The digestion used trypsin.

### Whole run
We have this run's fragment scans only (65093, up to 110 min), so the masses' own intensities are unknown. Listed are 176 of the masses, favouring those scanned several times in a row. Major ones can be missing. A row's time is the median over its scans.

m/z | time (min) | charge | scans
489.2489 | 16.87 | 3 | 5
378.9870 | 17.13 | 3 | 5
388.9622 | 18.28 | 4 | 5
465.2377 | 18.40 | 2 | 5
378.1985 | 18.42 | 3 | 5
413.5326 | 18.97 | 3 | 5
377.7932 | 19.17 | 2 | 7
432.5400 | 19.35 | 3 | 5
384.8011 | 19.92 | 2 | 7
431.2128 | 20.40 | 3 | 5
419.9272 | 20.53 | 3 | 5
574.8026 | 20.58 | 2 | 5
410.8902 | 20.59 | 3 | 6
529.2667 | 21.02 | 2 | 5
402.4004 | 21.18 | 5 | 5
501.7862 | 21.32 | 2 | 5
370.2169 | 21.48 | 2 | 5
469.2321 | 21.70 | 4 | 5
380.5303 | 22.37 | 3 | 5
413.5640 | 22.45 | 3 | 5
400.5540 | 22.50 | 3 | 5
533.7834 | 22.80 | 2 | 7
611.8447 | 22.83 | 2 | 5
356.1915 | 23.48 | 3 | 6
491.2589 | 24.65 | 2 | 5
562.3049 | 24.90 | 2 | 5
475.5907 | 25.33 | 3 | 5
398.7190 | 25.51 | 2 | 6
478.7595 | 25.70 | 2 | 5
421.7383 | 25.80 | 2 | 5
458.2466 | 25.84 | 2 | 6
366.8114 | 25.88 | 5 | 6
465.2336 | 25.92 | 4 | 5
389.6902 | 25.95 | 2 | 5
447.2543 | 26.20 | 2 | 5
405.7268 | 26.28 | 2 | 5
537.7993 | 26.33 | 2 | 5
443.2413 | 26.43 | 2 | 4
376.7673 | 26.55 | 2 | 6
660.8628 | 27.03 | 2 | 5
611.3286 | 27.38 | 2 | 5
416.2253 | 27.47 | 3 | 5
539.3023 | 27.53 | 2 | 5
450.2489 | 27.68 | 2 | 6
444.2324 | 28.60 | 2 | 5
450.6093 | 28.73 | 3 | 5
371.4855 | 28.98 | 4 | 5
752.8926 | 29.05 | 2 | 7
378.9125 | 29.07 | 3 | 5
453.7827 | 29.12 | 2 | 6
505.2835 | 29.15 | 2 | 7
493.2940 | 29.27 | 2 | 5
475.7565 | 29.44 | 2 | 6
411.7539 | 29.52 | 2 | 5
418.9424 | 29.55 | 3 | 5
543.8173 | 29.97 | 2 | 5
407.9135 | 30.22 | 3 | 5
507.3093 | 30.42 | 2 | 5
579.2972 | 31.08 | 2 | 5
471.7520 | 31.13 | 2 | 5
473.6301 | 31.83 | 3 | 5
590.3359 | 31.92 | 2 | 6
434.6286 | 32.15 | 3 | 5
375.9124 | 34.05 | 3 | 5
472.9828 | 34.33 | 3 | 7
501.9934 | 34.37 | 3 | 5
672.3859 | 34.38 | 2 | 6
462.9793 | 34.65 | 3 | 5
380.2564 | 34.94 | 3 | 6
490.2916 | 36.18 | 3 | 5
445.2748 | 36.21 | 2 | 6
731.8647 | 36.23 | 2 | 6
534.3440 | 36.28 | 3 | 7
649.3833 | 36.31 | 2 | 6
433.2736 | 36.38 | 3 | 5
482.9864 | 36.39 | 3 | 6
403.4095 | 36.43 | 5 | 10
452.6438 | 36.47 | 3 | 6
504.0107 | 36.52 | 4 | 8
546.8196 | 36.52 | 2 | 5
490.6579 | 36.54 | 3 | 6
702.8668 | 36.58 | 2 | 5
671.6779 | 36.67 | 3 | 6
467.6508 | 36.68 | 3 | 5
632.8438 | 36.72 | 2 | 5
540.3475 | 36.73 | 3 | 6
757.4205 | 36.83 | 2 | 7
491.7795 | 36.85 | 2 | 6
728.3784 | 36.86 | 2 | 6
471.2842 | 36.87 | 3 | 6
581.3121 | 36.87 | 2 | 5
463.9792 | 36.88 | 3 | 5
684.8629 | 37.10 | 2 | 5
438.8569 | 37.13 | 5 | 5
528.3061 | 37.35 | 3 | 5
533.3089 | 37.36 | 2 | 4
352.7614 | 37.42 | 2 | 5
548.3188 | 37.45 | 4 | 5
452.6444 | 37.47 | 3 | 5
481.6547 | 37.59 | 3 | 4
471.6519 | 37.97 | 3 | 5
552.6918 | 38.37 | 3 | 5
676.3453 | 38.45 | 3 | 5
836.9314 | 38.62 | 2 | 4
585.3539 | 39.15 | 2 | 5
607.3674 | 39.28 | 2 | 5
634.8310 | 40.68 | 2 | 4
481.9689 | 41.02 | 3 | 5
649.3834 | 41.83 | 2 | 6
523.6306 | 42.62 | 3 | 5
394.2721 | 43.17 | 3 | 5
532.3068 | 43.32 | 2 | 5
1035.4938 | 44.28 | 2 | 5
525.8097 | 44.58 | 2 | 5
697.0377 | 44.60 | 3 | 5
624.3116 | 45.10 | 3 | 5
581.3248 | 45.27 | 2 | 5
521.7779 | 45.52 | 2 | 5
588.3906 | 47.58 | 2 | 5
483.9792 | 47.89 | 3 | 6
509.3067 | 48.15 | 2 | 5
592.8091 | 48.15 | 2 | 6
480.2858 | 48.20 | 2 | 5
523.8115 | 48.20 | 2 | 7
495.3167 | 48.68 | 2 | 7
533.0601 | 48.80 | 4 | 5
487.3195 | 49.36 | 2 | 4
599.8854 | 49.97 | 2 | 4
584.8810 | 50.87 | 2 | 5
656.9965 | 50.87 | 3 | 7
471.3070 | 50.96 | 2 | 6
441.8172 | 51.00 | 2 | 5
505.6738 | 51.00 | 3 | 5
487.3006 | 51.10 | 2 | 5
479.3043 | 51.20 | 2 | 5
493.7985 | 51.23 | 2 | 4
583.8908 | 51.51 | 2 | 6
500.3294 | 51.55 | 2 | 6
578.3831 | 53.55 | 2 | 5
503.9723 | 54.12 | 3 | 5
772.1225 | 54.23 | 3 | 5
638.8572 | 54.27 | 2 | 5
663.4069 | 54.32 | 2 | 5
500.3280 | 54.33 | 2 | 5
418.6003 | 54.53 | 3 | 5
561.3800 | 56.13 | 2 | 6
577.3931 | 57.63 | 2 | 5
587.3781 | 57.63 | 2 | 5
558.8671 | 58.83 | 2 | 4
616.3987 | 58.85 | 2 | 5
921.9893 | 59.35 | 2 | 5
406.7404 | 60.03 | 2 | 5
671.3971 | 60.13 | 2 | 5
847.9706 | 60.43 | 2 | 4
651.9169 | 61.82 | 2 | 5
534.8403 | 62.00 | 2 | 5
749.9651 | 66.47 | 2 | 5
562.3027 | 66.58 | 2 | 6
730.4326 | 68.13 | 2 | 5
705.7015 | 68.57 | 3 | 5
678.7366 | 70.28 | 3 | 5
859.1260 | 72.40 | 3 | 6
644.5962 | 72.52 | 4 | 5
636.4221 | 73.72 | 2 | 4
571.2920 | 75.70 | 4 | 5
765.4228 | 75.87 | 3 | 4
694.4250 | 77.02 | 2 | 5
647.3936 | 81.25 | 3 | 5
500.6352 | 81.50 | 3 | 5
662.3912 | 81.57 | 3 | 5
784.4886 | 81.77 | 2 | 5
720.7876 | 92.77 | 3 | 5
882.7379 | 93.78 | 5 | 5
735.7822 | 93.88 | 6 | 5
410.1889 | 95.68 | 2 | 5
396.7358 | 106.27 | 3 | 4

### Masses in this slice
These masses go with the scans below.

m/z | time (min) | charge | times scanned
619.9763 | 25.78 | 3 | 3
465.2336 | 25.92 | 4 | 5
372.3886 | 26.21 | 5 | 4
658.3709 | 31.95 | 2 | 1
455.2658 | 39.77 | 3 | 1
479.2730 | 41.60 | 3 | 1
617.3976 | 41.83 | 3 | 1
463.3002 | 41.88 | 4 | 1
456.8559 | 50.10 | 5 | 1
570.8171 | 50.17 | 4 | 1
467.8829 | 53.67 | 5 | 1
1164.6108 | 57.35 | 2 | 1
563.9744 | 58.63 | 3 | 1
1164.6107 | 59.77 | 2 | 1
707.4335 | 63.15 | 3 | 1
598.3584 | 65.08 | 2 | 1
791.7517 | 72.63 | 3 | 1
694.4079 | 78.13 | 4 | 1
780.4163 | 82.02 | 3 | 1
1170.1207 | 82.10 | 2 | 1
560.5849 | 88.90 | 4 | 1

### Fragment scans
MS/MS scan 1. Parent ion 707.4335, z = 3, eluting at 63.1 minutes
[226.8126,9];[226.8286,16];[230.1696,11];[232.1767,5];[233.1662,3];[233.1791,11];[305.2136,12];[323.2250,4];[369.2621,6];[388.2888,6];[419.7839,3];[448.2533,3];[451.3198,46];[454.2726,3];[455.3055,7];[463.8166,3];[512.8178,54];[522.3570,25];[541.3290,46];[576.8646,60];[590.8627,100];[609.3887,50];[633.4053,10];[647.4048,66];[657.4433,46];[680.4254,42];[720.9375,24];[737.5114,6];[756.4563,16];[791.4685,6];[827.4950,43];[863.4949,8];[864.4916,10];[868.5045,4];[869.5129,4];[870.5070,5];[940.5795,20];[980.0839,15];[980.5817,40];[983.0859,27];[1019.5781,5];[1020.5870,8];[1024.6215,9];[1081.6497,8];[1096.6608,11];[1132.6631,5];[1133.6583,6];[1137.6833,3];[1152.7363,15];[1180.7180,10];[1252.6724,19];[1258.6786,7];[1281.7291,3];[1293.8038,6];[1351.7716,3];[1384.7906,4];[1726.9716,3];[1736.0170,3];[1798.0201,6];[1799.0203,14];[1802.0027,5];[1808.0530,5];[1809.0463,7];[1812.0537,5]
Peptide: (tmtpro)-K(tmtpro)TADGVIFASAK(tmtpro)
Posterior probability: 99%
Fragment matches: 451.3198 -> y1, 522.3570 -> y2, 609.3887 -> y3, 680.4254 -> y4, 827.4950 -> y5, 940.5795 -> y6, 1096.6608 -> y8, 737.5114 -> b1, 369.2621 -> b1^2+, 419.7839 -> b2^2+, 455.3055 -> b3^2+, 1024.6215 -> b4, 512.8178 -> b4^2+, 1081.6497 -> b5, 541.3290 -> b5^2+, 1180.7180 -> b6, 590.8627 -> b6^2+, 1293.8038 -> b7, 647.4048 -> b7^2+, 720.9375 -> b8^2+, 756.4563 -> b9^2+, 305.2136 -> whole tag

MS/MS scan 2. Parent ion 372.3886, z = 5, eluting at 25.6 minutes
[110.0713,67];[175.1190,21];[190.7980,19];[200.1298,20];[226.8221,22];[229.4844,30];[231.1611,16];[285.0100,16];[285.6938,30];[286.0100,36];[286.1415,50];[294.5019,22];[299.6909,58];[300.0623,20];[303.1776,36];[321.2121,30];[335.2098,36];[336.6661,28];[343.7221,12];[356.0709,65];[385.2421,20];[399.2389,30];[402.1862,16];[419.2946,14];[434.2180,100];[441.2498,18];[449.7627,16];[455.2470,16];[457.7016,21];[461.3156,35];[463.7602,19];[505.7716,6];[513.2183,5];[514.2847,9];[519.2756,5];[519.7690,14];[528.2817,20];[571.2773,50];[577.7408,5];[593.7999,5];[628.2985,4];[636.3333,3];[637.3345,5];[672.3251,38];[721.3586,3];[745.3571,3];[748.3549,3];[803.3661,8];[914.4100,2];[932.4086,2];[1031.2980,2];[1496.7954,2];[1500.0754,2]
Peptide: (tmtpro)-RHAQEEMTHMQR
Posterior probability: 99%
Fragment matches: 175.1190 -> y1, 303.1776 -> y2, 434.2180 -> y3, 571.2773 -> y4, 286.1415 -> y4^2+, 672.3251 -> y5, 336.6661 -> y5^2+, 803.3661 -> y6, 402.1862 -> y6^2+, 932.4086 -> y7, 461.3156 -> b1, 231.1611 -> b1^2+, 299.6909 -> b2^2+, 200.1298 -> b2^3+, 335.2098 -> b3^2+, 399.2389 -> b4^2+, 463.7602 -> b5^2+, 528.2817 -> b6^2+, 593.7999 -> b7^2+, 457.7016 -> y7-H2O^2+, 455.2470 -> b5-NH3^2+, 519.2756 -> b6-H2O^2+, 519.7690 -> b6-NH3^2+, 110.0713 -> imm. H

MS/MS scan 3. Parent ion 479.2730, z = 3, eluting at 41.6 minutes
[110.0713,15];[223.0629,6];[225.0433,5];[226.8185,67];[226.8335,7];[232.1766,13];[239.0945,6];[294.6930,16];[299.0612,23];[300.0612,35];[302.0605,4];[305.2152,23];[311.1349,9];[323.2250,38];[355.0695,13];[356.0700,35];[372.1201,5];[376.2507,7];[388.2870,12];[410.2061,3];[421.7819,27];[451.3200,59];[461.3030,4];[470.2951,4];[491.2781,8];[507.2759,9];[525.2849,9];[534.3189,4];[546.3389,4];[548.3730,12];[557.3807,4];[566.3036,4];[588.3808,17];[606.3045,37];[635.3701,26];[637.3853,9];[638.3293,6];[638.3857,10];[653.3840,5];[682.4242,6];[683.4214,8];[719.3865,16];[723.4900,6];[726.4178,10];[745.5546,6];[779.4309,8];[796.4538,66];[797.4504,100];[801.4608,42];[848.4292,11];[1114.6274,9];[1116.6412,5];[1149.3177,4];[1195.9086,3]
Peptide: (tmtpro)-ADDLEHK(tmtpro)
Posterior probability: 99%
Fragment matches: 451.3200 -> y1, 588.3808 -> y2, 294.6930 -> y2^2+, 376.2507 -> b1, 491.2781 -> b2, 606.3045 -> b3, 719.3865 -> b4, 848.4292 -> b5, 110.0713 -> imm. H, 305.2152 -> whole tag

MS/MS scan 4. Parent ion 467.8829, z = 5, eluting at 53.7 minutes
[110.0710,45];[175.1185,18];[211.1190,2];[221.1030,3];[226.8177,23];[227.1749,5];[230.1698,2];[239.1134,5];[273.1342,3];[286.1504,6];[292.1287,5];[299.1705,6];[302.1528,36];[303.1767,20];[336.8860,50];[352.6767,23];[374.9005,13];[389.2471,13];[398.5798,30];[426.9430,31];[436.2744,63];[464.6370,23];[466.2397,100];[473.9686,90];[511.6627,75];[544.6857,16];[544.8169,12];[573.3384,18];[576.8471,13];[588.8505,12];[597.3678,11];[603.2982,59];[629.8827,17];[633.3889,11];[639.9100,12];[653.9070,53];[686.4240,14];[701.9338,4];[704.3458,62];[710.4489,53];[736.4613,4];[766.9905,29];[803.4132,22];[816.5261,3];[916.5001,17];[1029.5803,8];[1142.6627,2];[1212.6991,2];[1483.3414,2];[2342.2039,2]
Peptide: (tmtpro)-RK(tmtpro)DNAIILVTHYQR
Posterior probability: 99%
Fragment matches: 175.1185 -> y1, 303.1767 -> y2, 466.2397 -> y3, 603.2982 -> y4, 302.1528 -> y4^2+, 704.3458 -> y5, 352.6767 -> y5^2+, 803.4132 -> y6, 916.5001 -> y7, 1029.5803 -> y8, 1142.6627 -> y9, 336.8860 -> b3^3+, 374.9005 -> b4^3+, 597.3678 -> b5^2+, 398.5798 -> b5^3+, 653.9070 -> b6^2+, 436.2744 -> b6^3+, 710.4489 -> b7^2+, 473.9686 -> b7^3+, 766.9905 -> b8^2+, 511.6627 -> b8^3+, 816.5261 -> b9^2+, 544.6857 -> b9^3+, 286.1504 -> y2-NH3, 588.8505 -> b5-NH3^2+, 701.9338 -> b7-NH3^2+, 211.1190 -> int(TH-CO), 221.1030 -> int(TH-H2O), 227.1749 -> int(II), 239.1134 -> int(TH), 292.1287 -> int(YQ), 299.1705 -> int(NAI), 110.0710 -> imm. H

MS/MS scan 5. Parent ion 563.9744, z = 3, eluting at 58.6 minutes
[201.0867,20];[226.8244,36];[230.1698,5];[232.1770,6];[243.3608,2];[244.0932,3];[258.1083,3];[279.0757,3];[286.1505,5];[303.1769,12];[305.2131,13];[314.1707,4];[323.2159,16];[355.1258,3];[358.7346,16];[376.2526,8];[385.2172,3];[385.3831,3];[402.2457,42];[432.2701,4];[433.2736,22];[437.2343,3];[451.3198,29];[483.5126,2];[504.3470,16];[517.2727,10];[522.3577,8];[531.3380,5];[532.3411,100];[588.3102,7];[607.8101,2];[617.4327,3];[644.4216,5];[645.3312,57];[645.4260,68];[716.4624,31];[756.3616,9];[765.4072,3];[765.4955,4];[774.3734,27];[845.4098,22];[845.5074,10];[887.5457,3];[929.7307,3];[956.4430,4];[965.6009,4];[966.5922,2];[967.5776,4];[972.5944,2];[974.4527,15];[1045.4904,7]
Peptide: (tmtpro)-AGVIAEAEGADVGAR
Posterior probability: 99%
Fragment matches: 303.1769 -> y3, 402.2457 -> y4, 517.2727 -> y5, 588.3102 -> y6, 645.3312 -> y7, 774.3734 -> y8, 845.4098 -> y9, 974.4527 -> y10, 1045.4904 -> y11, 376.2526 -> b1, 433.2736 -> b2, 532.3411 -> b3, 645.4260 -> b4, 716.4624 -> b5, 845.5074 -> b6, 286.1505 -> y3-NH3, 385.2172 -> y4-NH3, 756.3616 -> y8-H2O, 956.4430 -> y10-H2O, 504.3470 -> a3, 617.4327 -> a4, 201.0867 -> int(AE), 244.0932 -> int(GAD), 258.1083 -> int(AEG), 314.1707 -> int(IAE), 305.2131 -> whole tag

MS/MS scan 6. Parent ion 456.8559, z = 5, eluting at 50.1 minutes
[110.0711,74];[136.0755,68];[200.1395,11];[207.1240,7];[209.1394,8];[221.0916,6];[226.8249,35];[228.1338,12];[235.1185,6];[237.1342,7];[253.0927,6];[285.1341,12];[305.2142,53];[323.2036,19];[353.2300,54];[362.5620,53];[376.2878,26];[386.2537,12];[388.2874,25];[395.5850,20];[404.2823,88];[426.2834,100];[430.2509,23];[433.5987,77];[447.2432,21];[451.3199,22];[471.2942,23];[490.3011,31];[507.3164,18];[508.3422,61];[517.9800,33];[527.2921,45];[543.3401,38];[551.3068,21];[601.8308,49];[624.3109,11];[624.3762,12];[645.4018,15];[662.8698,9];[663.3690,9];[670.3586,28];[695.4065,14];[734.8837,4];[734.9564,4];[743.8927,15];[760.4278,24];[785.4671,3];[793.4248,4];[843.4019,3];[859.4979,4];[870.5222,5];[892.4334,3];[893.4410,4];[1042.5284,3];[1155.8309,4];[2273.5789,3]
Peptide: (tmtpro)-VYGAVFHTANHK(tmtpro)GDR
Posterior probability: 99%
Fragment matches: 551.3068 -> y7^2+, 601.8308 -> y8^2+, 670.3586 -> y9^2+, 447.2432 -> y9^3+, 743.8927 -> y10^2+, 793.4248 -> y11^2+, 404.2823 -> b1, 695.4065 -> b4, 734.8837 -> y10-H2O^2+, 376.2878 -> a1, 228.1338 -> int(GAV), 110.0711 -> imm. H, 136.0755 -> imm. Y, 305.2142 -> whole tag

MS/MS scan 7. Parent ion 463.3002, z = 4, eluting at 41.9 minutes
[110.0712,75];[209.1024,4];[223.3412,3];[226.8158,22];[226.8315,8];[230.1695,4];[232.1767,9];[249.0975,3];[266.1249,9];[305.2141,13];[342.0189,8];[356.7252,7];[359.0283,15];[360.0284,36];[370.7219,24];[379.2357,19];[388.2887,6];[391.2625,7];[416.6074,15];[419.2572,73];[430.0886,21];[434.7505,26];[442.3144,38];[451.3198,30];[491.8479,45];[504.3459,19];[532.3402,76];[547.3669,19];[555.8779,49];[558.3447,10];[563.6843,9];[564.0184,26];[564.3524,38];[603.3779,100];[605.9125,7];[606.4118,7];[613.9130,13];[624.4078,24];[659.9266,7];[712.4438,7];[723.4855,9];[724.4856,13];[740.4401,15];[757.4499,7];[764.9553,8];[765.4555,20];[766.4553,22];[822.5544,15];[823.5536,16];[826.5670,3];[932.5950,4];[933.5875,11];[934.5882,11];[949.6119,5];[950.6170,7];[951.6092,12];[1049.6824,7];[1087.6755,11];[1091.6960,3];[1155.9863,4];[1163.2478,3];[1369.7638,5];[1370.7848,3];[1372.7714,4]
Peptide: (tmtpro)-NIAHQVK(tmtpro)K(tmtpro)
Posterior probability: 99%
Fragment matches: 451.3198 -> y1, 442.3144 -> y2^2+, 491.8479 -> y3^2+, 555.8779 -> y4^2+, 624.4078 -> y5^2+, 416.6074 -> y5^3+, 659.9266 -> y6^2+, 419.2572 -> b1, 532.3402 -> b2, 603.3779 -> b3, 740.4401 -> b4, 370.7219 -> b4^2+, 434.7505 -> b5^2+, 547.3669 -> y4-NH3^2+, 391.2625 -> a1, 504.3459 -> a2, 712.4438 -> a4, 209.1024 -> int(AH), 266.1249 -> int(HQ), 110.0712 -> imm. H, 305.2141 -> whole tag

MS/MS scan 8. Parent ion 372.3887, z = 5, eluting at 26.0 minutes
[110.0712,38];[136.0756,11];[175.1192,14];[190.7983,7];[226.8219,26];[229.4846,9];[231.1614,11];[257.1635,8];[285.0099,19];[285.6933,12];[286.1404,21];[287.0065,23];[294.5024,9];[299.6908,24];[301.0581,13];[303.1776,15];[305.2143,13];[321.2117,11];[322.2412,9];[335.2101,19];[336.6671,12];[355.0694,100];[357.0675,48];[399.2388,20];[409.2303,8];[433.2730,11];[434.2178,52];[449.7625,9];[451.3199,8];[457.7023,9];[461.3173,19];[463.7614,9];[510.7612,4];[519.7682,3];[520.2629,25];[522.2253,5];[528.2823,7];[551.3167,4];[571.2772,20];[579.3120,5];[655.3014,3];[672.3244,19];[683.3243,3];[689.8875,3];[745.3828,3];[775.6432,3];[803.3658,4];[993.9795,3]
The same precursor as scan 2 and at about the same time. Recurring here: that scan's y1, y2, y3, y4, y4^2+, y5, y5^2+ and y6.
Peptide: (tmtpro)-RHAQEEMTHMQR
Posterior probability: 99%
Fragment matches: 175.1192 -> y1, 303.1776 -> y2, 434.2178 -> y3, 571.2772 -> y4, 286.1404 -> y4^2+, 672.3244 -> y5, 336.6671 -> y5^2+, 803.3658 -> y6, 461.3173 -> b1, 231.1614 -> b1^2+, 299.6908 -> b2^2+, 335.2101 -> b3^2+, 399.2388 -> b4^2+, 463.7614 -> b5^2+, 528.2823 -> b6^2+, 655.3014 -> y5-NH3, 457.7023 -> y7-H2O^2+, 522.2253 -> y8-H2O^2+, 519.7682 -> b6-NH3^2+, 110.0712 -> imm. H, 305.2143 -> whole tag

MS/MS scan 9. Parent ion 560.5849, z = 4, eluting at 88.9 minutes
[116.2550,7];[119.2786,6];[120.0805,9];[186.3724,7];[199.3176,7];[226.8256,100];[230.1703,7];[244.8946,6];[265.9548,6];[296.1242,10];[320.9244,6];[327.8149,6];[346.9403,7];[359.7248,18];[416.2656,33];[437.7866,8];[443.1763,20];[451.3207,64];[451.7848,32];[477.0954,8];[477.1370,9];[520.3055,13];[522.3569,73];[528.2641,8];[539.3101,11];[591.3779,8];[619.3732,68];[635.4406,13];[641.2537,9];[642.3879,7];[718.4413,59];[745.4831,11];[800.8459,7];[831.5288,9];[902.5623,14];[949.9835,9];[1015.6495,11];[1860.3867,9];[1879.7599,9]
Peptide: (tmtpro)-TGGVVLALFPSEELAK(tmtpro)
Posterior probability: 99%
Fragment matches: 451.3207 -> y1, 522.3569 -> y2, 635.4406 -> y3, 539.3101 -> y7^2+, 520.3055 -> b3, 619.3732 -> b4, 718.4413 -> b5, 831.5288 -> b6, 902.5623 -> b7, 1015.6495 -> b8, 591.3779 -> a4, 443.1763 -> int(PSEE), 120.0805 -> imm. F

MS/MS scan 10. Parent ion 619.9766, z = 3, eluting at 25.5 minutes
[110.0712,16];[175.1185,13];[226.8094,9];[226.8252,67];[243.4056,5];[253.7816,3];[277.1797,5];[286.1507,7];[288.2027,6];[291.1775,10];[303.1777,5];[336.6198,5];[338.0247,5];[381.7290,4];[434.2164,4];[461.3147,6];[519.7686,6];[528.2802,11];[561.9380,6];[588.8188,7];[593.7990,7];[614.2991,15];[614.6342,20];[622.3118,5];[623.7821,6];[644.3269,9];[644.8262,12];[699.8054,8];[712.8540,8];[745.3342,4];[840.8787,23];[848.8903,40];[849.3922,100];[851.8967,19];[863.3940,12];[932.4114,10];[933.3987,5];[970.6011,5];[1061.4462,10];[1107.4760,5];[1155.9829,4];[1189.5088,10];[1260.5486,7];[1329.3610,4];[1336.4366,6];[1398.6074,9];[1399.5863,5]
Same neutral mass as scan 8, at another charge and at about the same time. The peaks in common include scan 8's b1, b6^2+, y1, y2 and y3.
Peptide: (tmtpro)-RHAQEEMTHMQR
Posterior probability: 99%
Fragment matches: 175.1185 -> y1, 303.1777 -> y2, 434.2164 -> y3, 932.4114 -> y7, 1061.4462 -> y8, 1189.5088 -> y9, 1260.5486 -> y10, 461.3147 -> b1, 528.2802 -> b6^2+, 593.7990 -> b7^2+, 644.3269 -> b8^2+, 712.8540 -> b9^2+, 286.1507 -> y2-NH3, 291.1775 -> b2-NH3^2+, 519.7686 -> b6-NH3^2+, 614.2991 -> prec-NH3^3+, 110.0712 -> imm. H, 614.6342 -> prec-NH3^3+ 13C, 644.8262 -> b8^2+ 13C

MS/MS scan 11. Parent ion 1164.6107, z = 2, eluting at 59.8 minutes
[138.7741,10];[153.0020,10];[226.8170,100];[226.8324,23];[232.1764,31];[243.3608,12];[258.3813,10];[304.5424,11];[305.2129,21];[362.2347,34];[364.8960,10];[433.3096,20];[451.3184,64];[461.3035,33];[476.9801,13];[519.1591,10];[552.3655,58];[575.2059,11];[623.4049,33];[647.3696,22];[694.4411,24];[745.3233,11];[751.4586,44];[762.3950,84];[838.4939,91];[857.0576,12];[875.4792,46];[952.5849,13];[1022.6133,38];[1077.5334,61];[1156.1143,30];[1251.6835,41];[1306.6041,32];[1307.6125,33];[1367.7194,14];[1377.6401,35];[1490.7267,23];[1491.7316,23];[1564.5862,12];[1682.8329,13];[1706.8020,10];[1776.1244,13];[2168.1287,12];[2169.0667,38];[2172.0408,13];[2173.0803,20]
Peptide: (tmtpro)-GVGEDISDGGN(deam)AISGAATK(tmtpro)
Posterior probability: 98%
Fragment matches: 451.3184 -> y1, 552.3655 -> y2, 623.4049 -> y3, 694.4411 -> y4, 751.4586 -> y5, 838.4939 -> y6, 1022.6133 -> y8, 1251.6835 -> y11, 362.2347 -> b1, 461.3035 -> b2, 647.3696 -> b4, 762.3950 -> b5, 875.4792 -> b6, 1077.5334 -> b8, 1306.6041 -> b11, 1377.6401 -> b12, 1490.7267 -> b13, 433.3096 -> a2, 305.2129 -> whole tag, 1307.6125 -> b11 13C, 1491.7316 -> b13 13C

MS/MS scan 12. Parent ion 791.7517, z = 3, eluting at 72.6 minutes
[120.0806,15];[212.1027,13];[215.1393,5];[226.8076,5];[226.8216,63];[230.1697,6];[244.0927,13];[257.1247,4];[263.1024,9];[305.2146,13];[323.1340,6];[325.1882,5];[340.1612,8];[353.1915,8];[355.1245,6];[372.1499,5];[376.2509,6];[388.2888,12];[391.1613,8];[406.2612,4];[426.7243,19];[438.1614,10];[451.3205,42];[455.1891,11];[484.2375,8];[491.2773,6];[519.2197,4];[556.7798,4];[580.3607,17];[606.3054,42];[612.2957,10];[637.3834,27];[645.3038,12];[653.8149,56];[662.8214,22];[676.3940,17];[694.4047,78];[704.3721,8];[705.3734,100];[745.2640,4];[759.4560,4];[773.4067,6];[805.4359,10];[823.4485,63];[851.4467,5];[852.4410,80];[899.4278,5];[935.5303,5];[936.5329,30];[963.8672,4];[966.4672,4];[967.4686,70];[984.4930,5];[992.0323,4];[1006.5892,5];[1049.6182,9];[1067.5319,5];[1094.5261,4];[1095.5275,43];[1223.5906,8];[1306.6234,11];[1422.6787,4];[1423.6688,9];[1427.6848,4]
Peptide: (tmtpro)-ADDVFDQQTLIEGGEK(tmtpro)
Posterior probability: 99%
Fragment matches: 451.3205 -> y1, 580.3607 -> y2, 637.3834 -> y3, 694.4047 -> y4, 823.4485 -> y5, 936.5329 -> y6, 1049.6182 -> y7, 376.2509 -> b1, 491.2773 -> b2, 606.3054 -> b3, 705.3734 -> b4, 852.4410 -> b5, 967.4686 -> b6, 1095.5275 -> b7, 1223.5906 -> b8, 676.3940 -> y4-H2O, 805.4359 -> y5-H2O, 1306.6234 -> b9-H2O, 1067.5319 -> a7, 215.1393 -> int(TL), 244.0927 -> int(DQ), 257.1247 -> int(QQ), 263.1024 -> int(FD), 372.1499 -> int(DQQ), 391.1613 -> int(FDQ), 519.2197 -> int(FDQQ), 120.0806 -> imm. F, 305.2146 -> whole tag

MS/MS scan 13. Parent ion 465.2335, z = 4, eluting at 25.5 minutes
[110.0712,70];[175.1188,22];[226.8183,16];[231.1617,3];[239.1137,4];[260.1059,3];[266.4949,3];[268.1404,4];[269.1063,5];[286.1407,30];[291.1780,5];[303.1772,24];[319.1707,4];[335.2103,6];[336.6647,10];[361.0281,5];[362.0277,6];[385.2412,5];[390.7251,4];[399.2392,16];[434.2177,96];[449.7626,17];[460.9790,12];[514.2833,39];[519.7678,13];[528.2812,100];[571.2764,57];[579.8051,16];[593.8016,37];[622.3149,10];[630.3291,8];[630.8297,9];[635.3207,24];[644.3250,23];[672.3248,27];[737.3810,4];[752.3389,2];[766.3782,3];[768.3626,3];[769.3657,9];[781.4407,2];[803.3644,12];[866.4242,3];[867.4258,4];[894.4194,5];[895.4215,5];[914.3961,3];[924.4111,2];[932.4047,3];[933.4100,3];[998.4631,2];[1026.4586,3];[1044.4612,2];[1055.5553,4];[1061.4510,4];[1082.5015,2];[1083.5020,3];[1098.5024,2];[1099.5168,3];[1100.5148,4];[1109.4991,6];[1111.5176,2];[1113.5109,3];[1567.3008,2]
Same neutral mass as scan 2, in a different charge state and at about the same time. Shared peaks include that scan's y2, y3, y4, y4^2+, y5, y5^2+, y6 and y7.
Peptide: (tmtpro)-RHAQEEMTHMQR
Posterior probability: 99%
Fragment matches: 175.1188 -> y1, 303.1772 -> y2, 434.2177 -> y3, 571.2764 -> y4, 286.1407 -> y4^2+, 672.3248 -> y5, 336.6647 -> y5^2+, 803.3644 -> y6, 932.4047 -> y7, 1061.4510 -> y8, 231.1617 -> b1^2+, 335.2103 -> b3^2+, 399.2392 -> b4^2+, 266.4949 -> b4^3+, 1055.5553 -> b6, 528.2812 -> b6^2+, 593.8016 -> b7^2+, 644.3250 -> b8^2+, 914.3961 -> y7-H2O, 291.1780 -> b2-NH3^2+, 390.7251 -> b4-NH3^2+, 519.7678 -> b6-NH3^2+, 635.3207 -> b8-H2O^2+, 769.3657 -> b10-H2O^2+, 460.9790 -> prec-NH3^4+, 239.1137 -> int(TH), 260.1059 -> int(MQ), 269.1063 -> int(HM), 110.0712 -> imm. H, 933.4100 -> y7 13C

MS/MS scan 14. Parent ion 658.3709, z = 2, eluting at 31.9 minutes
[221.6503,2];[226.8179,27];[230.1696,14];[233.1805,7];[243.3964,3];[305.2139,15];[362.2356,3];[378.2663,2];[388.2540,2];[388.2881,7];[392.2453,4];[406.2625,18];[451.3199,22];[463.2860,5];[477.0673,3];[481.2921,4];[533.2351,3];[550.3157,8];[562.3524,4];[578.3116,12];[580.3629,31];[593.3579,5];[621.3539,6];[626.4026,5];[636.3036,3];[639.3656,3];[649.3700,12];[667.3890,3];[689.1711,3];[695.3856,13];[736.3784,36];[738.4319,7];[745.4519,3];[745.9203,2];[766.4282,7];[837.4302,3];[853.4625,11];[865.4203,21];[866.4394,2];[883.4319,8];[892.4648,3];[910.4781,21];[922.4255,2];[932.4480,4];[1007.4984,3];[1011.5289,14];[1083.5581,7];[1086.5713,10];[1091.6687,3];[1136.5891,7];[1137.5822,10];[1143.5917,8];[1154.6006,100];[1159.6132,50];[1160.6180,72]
Peptide: (tmtpro)-TGSADEK(tmtpro)
Posterior probability: 99%
Fragment matches: 451.3199 -> y1, 580.3629 -> y2, 695.3856 -> y3, 766.4282 -> y4, 853.4625 -> y5, 910.4781 -> y6, 406.2625 -> b1, 463.2860 -> b2, 550.3157 -> b3, 621.3539 -> b4, 736.3784 -> b5, 865.4203 -> b6, 562.3524 -> y2-H2O, 892.4648 -> y6-H2O, 378.2663 -> a1, 593.3579 -> a4, 837.4302 -> a6, 649.3700 -> prec-H2O^2+, 305.2139 -> whole tag

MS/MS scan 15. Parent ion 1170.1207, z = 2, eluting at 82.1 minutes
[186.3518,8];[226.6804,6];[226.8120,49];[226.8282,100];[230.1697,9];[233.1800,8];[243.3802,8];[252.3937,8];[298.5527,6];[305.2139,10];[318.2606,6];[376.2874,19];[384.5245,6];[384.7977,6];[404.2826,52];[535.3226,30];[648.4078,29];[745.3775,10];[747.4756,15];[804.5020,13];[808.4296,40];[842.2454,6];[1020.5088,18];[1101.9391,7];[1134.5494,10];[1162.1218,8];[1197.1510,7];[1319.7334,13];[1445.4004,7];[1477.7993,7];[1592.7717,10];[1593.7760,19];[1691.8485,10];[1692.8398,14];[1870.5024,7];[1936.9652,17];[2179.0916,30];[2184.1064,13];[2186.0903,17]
Peptide: (tmtpro)-VMLVGSSNLNPDTLQGSFR
Posterior probability: 90%
Fragment matches: 808.4296 -> y7, 1020.5088 -> y9, 1134.5494 -> y10, 1592.7717 -> y15, 1691.8485 -> y16, 404.2826 -> b1, 535.3226 -> b2, 648.4078 -> b3, 747.4756 -> b4, 804.5020 -> b5, 1319.7334 -> b10, 376.2874 -> a1, 305.2139 -> whole tag, 1692.8398 -> y16 13C

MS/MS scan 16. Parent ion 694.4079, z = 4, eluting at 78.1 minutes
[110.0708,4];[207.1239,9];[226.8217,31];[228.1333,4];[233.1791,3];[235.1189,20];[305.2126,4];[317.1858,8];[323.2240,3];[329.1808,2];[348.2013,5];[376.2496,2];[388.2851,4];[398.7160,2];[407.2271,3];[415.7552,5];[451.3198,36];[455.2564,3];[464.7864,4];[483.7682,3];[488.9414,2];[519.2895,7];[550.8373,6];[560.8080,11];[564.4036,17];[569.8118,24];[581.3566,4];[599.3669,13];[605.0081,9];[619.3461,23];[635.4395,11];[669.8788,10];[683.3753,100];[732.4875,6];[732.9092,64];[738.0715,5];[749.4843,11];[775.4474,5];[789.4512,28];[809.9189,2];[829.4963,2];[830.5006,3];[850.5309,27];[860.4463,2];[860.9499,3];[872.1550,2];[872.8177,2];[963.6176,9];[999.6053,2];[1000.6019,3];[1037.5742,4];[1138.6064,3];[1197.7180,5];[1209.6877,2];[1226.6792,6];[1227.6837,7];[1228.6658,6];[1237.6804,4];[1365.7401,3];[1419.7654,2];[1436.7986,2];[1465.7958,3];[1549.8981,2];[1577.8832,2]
Peptide: (tmtpro)-RGDYLGATVQVIPHITNAIK(tmtpro)
Posterior probability: 99%
Fragment matches: 451.3198 -> y1, 564.4036 -> y2, 635.4395 -> y3, 749.4843 -> y4, 850.5309 -> y5, 963.6176 -> y6, 550.8373 -> y7^2+, 1197.7180 -> y8, 599.3669 -> y8^2+, 317.1858 -> b3^2+, 398.7160 -> b4^2+, 455.2564 -> b5^2+, 483.7682 -> b6^2+, 1037.5742 -> b7, 519.2895 -> b7^2+, 1138.6064 -> b8, 569.8118 -> b8^2+, 1237.6804 -> b9, 619.3461 -> b9^2+, 1365.7401 -> b10, 683.3753 -> b10^2+, 732.9092 -> b11^2+, 1577.8832 -> b12, 789.4512 -> b12^2+, 775.4474 -> b19^3+, 560.8080 -> b8-H2O^2+, 1209.6877 -> a9, 1549.8981 -> a12, 207.1239 -> int(PH-CO), 228.1333 -> int(VQ), 235.1189 -> int(PH), 329.1808 -> int(TVQ), 348.2013 -> int(IPH), 110.0708 -> imm. H, 305.2126 -> whole tag

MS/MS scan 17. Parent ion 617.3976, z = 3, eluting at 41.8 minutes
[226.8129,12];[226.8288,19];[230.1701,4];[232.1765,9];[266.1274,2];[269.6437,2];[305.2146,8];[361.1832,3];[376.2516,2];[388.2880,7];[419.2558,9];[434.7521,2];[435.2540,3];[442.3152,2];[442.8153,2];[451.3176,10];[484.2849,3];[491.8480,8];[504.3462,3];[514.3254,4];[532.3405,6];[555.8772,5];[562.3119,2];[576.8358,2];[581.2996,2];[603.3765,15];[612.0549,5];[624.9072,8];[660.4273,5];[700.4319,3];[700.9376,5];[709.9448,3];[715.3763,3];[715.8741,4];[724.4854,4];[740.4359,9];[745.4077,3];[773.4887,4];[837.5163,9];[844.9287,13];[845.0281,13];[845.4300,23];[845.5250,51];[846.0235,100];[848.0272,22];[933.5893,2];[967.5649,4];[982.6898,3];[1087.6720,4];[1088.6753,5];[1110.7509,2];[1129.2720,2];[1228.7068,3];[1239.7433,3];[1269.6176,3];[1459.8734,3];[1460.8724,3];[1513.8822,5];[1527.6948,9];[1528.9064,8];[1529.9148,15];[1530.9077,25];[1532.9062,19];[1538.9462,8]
Same neutral mass as scan 7, at another charge and at about the same time. Shared peaks include scan 7's b2, b3, b4, b5^2+, y1, y2^2+, y3^2+ and y4^2+.
Peptide: (tmtpro)-NIAHQVK(tmtpro)K(tmtpro)
Posterior probability: 99%
Fragment matches: 451.3176 -> y1, 442.3152 -> y2^2+, 982.6898 -> y3, 491.8480 -> y3^2+, 1110.7509 -> y4, 555.8772 -> y4^2+, 419.2558 -> b1, 532.3405 -> b2, 603.3765 -> b3, 740.4359 -> b4, 434.7521 -> b5^2+, 967.5649 -> b6, 484.2849 -> b6^2+, 700.4319 -> b7^2+, 514.3254 -> b2-H2O, 504.3462 -> a2, 305.2146 -> whole tag, 442.8153 -> y2^2+ 13C, 700.9376 -> b7^2+ 13C

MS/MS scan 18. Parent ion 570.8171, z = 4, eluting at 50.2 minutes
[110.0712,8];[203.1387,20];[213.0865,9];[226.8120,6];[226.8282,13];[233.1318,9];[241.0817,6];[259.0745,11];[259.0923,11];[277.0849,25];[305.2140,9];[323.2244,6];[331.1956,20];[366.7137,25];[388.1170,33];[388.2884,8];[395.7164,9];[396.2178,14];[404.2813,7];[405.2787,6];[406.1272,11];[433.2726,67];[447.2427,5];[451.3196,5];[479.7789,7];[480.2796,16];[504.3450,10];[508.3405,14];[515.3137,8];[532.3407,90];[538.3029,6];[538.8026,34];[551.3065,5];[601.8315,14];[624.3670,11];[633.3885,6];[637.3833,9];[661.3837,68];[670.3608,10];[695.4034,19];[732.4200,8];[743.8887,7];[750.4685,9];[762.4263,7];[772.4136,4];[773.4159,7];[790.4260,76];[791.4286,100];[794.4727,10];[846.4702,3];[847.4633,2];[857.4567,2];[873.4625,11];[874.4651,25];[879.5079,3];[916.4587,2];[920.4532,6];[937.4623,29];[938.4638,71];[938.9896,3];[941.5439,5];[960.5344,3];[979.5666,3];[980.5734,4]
The same neutral mass as scan 6, in a different charge state and at about the same time. Recurring here: scan 6's b1, b4, y7^2+, y8^2+, y9^2+, y9^3+ and y10^2+.
Peptide: (tmtpro)-VYGAVFHTANHK(tmtpro)GDR
Posterior probability: 90%
Fragment matches: 551.3065 -> y7^2+, 601.8315 -> y8^2+, 670.3608 -> y9^2+, 447.2427 -> y9^3+, 743.8887 -> y10^2+, 857.4567 -> y13^2+, 938.9896 -> y14^2+, 404.2813 -> b1, 624.3670 -> b3, 695.4034 -> b4, 794.4727 -> b5, 941.5439 -> b6, 110.0712 -> imm. H, 305.2140 -> whole tag

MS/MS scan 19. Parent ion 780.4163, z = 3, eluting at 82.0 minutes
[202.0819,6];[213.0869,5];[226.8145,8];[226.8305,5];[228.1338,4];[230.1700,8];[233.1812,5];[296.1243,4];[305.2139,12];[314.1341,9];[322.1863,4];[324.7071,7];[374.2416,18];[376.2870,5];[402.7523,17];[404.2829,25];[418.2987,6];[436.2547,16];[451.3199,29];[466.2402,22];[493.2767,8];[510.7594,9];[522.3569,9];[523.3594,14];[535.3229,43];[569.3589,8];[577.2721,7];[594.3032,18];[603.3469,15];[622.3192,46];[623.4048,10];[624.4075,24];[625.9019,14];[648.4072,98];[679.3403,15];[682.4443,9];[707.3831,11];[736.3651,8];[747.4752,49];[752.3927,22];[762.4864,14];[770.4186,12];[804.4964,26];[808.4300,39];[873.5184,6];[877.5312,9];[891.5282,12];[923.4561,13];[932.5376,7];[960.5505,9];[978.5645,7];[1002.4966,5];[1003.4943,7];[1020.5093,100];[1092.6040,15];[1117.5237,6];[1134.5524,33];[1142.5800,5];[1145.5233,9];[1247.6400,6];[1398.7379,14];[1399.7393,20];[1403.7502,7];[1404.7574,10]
The same neutral mass as scan 15, in a different charge state and at about the same time. Recurring here: scan 15's b1, b2, b3, b4, b5, y7, y9 and y10.
Peptide: (tmtpro)-VMLVGSSNLNPDTLQGSFR
Posterior probability: 99%
Fragment matches: 322.1863 -> y2, 466.2402 -> y4, 594.3032 -> y5, 707.3831 -> y6, 808.4300 -> y7, 923.4561 -> y8, 1020.5093 -> y9, 510.7594 -> y9^2+, 1134.5524 -> y10, 1247.6400 -> y11, 404.2829 -> b1, 535.3229 -> b2, 648.4072 -> b3, 747.4752 -> b4, 804.4964 -> b5, 891.5282 -> b6, 978.5645 -> b7, 1092.6040 -> b8, 577.2721 -> y5-NH3, 1002.4966 -> y9-H2O, 1117.5237 -> y10-NH3, 873.5184 -> b6-H2O, 960.5505 -> b7-H2O, 376.2870 -> a1, 202.0819 -> int(SN), 213.0869 -> int(PD), 228.1338 -> int(NL), 296.1243 -> int(PDT-H2O), 314.1341 -> int(PDT), 305.2139 -> whole tag

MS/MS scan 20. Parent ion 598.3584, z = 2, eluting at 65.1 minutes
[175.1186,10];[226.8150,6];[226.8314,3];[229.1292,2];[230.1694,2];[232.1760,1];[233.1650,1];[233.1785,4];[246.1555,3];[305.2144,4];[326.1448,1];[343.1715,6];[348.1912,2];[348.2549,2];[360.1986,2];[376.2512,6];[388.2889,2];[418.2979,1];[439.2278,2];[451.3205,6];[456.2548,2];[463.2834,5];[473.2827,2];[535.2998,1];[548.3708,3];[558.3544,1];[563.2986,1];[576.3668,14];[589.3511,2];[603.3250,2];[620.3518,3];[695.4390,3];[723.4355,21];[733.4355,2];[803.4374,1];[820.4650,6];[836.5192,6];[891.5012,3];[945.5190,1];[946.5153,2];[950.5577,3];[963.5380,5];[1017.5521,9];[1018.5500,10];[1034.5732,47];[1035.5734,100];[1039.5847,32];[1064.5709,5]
Peptide: (tmtpro)-ASLFINAR
Posterior probability: 99%
Fragment matches: 175.1186 -> y1, 246.1555 -> y2, 360.1986 -> y3, 473.2827 -> y4, 620.3518 -> y5, 733.4355 -> y6, 820.4650 -> y7, 376.2512 -> b1, 463.2834 -> b2, 576.3668 -> b3, 723.4355 -> b4, 836.5192 -> b5, 950.5577 -> b6, 229.1292 -> y2-NH3, 343.1715 -> y3-NH3, 456.2548 -> y4-NH3, 603.3250 -> y5-NH3, 803.4374 -> y7-NH3, 558.3544 -> b3-H2O, 348.2549 -> a1, 548.3708 -> a3, 695.4390 -> a4, 589.3511 -> prec-H2O^2+, 348.1912 -> int(SLF), 305.2144 -> whole tag

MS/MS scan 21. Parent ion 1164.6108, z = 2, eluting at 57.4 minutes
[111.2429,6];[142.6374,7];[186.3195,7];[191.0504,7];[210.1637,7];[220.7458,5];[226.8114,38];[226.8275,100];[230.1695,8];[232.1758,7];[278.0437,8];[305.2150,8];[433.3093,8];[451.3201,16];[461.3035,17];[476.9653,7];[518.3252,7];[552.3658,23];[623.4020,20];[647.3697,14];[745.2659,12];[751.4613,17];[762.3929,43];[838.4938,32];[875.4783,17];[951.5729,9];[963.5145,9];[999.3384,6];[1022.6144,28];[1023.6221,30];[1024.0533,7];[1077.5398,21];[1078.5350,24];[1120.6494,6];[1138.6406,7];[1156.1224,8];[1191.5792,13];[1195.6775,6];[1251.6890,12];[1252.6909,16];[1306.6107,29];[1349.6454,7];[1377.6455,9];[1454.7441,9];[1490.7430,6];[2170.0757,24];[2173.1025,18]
Same precursor as scan 11, but 2 min earlier. Shared peaks include scan 11's b13, y1, y2, y3, y5, y6, y8 and y11.
Peptide: (tmtpro)-GVGEDISDGGN(deam)AISGAATK(tmtpro)
Posterior probability: 99%
Fragment matches: 451.3201 -> y1, 552.3658 -> y2, 623.4020 -> y3, 751.4613 -> y5, 838.4938 -> y6, 951.5729 -> y7, 1022.6144 -> y8, 1251.6890 -> y11, 461.3035 -> b2, 518.3252 -> b3, 647.3697 -> b4, 762.3929 -> b5, 875.4783 -> b6, 1077.5398 -> b8, 1191.5792 -> b10, 1306.6107 -> b11, 1377.6455 -> b12, 1490.7430 -> b13, 433.3093 -> a2, 1349.6454 -> a12, 305.2150 -> whole tag, 1023.6221 -> y8 13C, 1078.5350 -> b8 13C, 1252.6909 -> y11 13C

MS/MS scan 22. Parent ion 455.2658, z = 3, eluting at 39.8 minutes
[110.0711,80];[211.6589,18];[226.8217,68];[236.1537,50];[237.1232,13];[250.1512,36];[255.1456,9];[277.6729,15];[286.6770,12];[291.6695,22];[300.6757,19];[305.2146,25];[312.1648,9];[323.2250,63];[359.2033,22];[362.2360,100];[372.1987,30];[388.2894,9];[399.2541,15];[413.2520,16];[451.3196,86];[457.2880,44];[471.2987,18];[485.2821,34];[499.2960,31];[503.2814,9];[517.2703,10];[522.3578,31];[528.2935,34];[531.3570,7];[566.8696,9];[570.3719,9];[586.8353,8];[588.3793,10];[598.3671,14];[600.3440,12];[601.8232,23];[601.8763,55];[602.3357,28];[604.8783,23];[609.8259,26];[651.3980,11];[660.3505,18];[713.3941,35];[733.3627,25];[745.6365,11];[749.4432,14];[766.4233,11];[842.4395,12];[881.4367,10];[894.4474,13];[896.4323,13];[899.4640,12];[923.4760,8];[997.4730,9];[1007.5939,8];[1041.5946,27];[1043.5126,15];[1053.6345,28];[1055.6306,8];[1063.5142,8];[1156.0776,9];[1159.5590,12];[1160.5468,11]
Peptide: RSQILDEAK(tmtpro)
Posterior probability: 99%
Fragment matches: 451.3196 -> y1, 522.3578 -> y2, 651.3980 -> y3, 766.4233 -> y4, 372.1987 -> b3, 485.2821 -> b4, 598.3671 -> b5, 713.3941 -> b6, 842.4395 -> b7, 457.2880 -> a4, 570.3719 -> a5, 305.2146 -> whole tag

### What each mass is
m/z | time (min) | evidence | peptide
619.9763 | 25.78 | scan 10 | (tmtpro)-RHAQEEMTHMQR
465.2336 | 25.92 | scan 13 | (tmtpro)-RHAQEEMTHMQR
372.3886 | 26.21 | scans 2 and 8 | (tmtpro)-RHAQEEMTHMQR
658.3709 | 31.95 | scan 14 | (tmtpro)-TGSADEK(tmtpro)
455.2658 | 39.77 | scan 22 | RSQILDEAK(tmtpro)
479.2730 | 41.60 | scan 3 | (tmtpro)-ADDLEHK(tmtpro)
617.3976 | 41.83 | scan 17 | (tmtpro)-NIAHQVK(tmtpro)K(tmtpro)
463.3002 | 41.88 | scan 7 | (tmtpro)-NIAHQVK(tmtpro)K(tmtpro)
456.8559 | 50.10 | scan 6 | (tmtpro)-VYGAVFHTANHK(tmtpro)GDR
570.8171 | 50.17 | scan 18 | (tmtpro)-VYGAVFHTANHK(tmtpro)GDR
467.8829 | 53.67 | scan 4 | (tmtpro)-RK(tmtpro)DNAIILVTHYQR
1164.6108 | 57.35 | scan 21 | (tmtpro)-GVGEDISDGGN(deam)AISGAATK(tmtpro)
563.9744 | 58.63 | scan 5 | (tmtpro)-AGVIAEAEGADVGAR
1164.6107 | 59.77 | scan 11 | (tmtpro)-GVGEDISDGGN(deam)AISGAATK(tmtpro)
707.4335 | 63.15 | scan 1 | (tmtpro)-K(tmtpro)TADGVIFASAK(tmtpro)
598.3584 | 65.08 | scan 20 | (tmtpro)-ASLFINAR
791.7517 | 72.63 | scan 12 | (tmtpro)-ADDVFDQQTLIEGGEK(tmtpro)
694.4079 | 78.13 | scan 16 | (tmtpro)-RGDYLGATVQVIPHITNAIK(tmtpro)
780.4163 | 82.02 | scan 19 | (tmtpro)-VMLVGSSNLNPDTLQGSFR
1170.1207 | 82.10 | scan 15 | (tmtpro)-VMLVGSSNLNPDTLQGSFR
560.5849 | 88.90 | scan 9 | (tmtpro)-TGGVVLALFPSEELAK(tmtpro)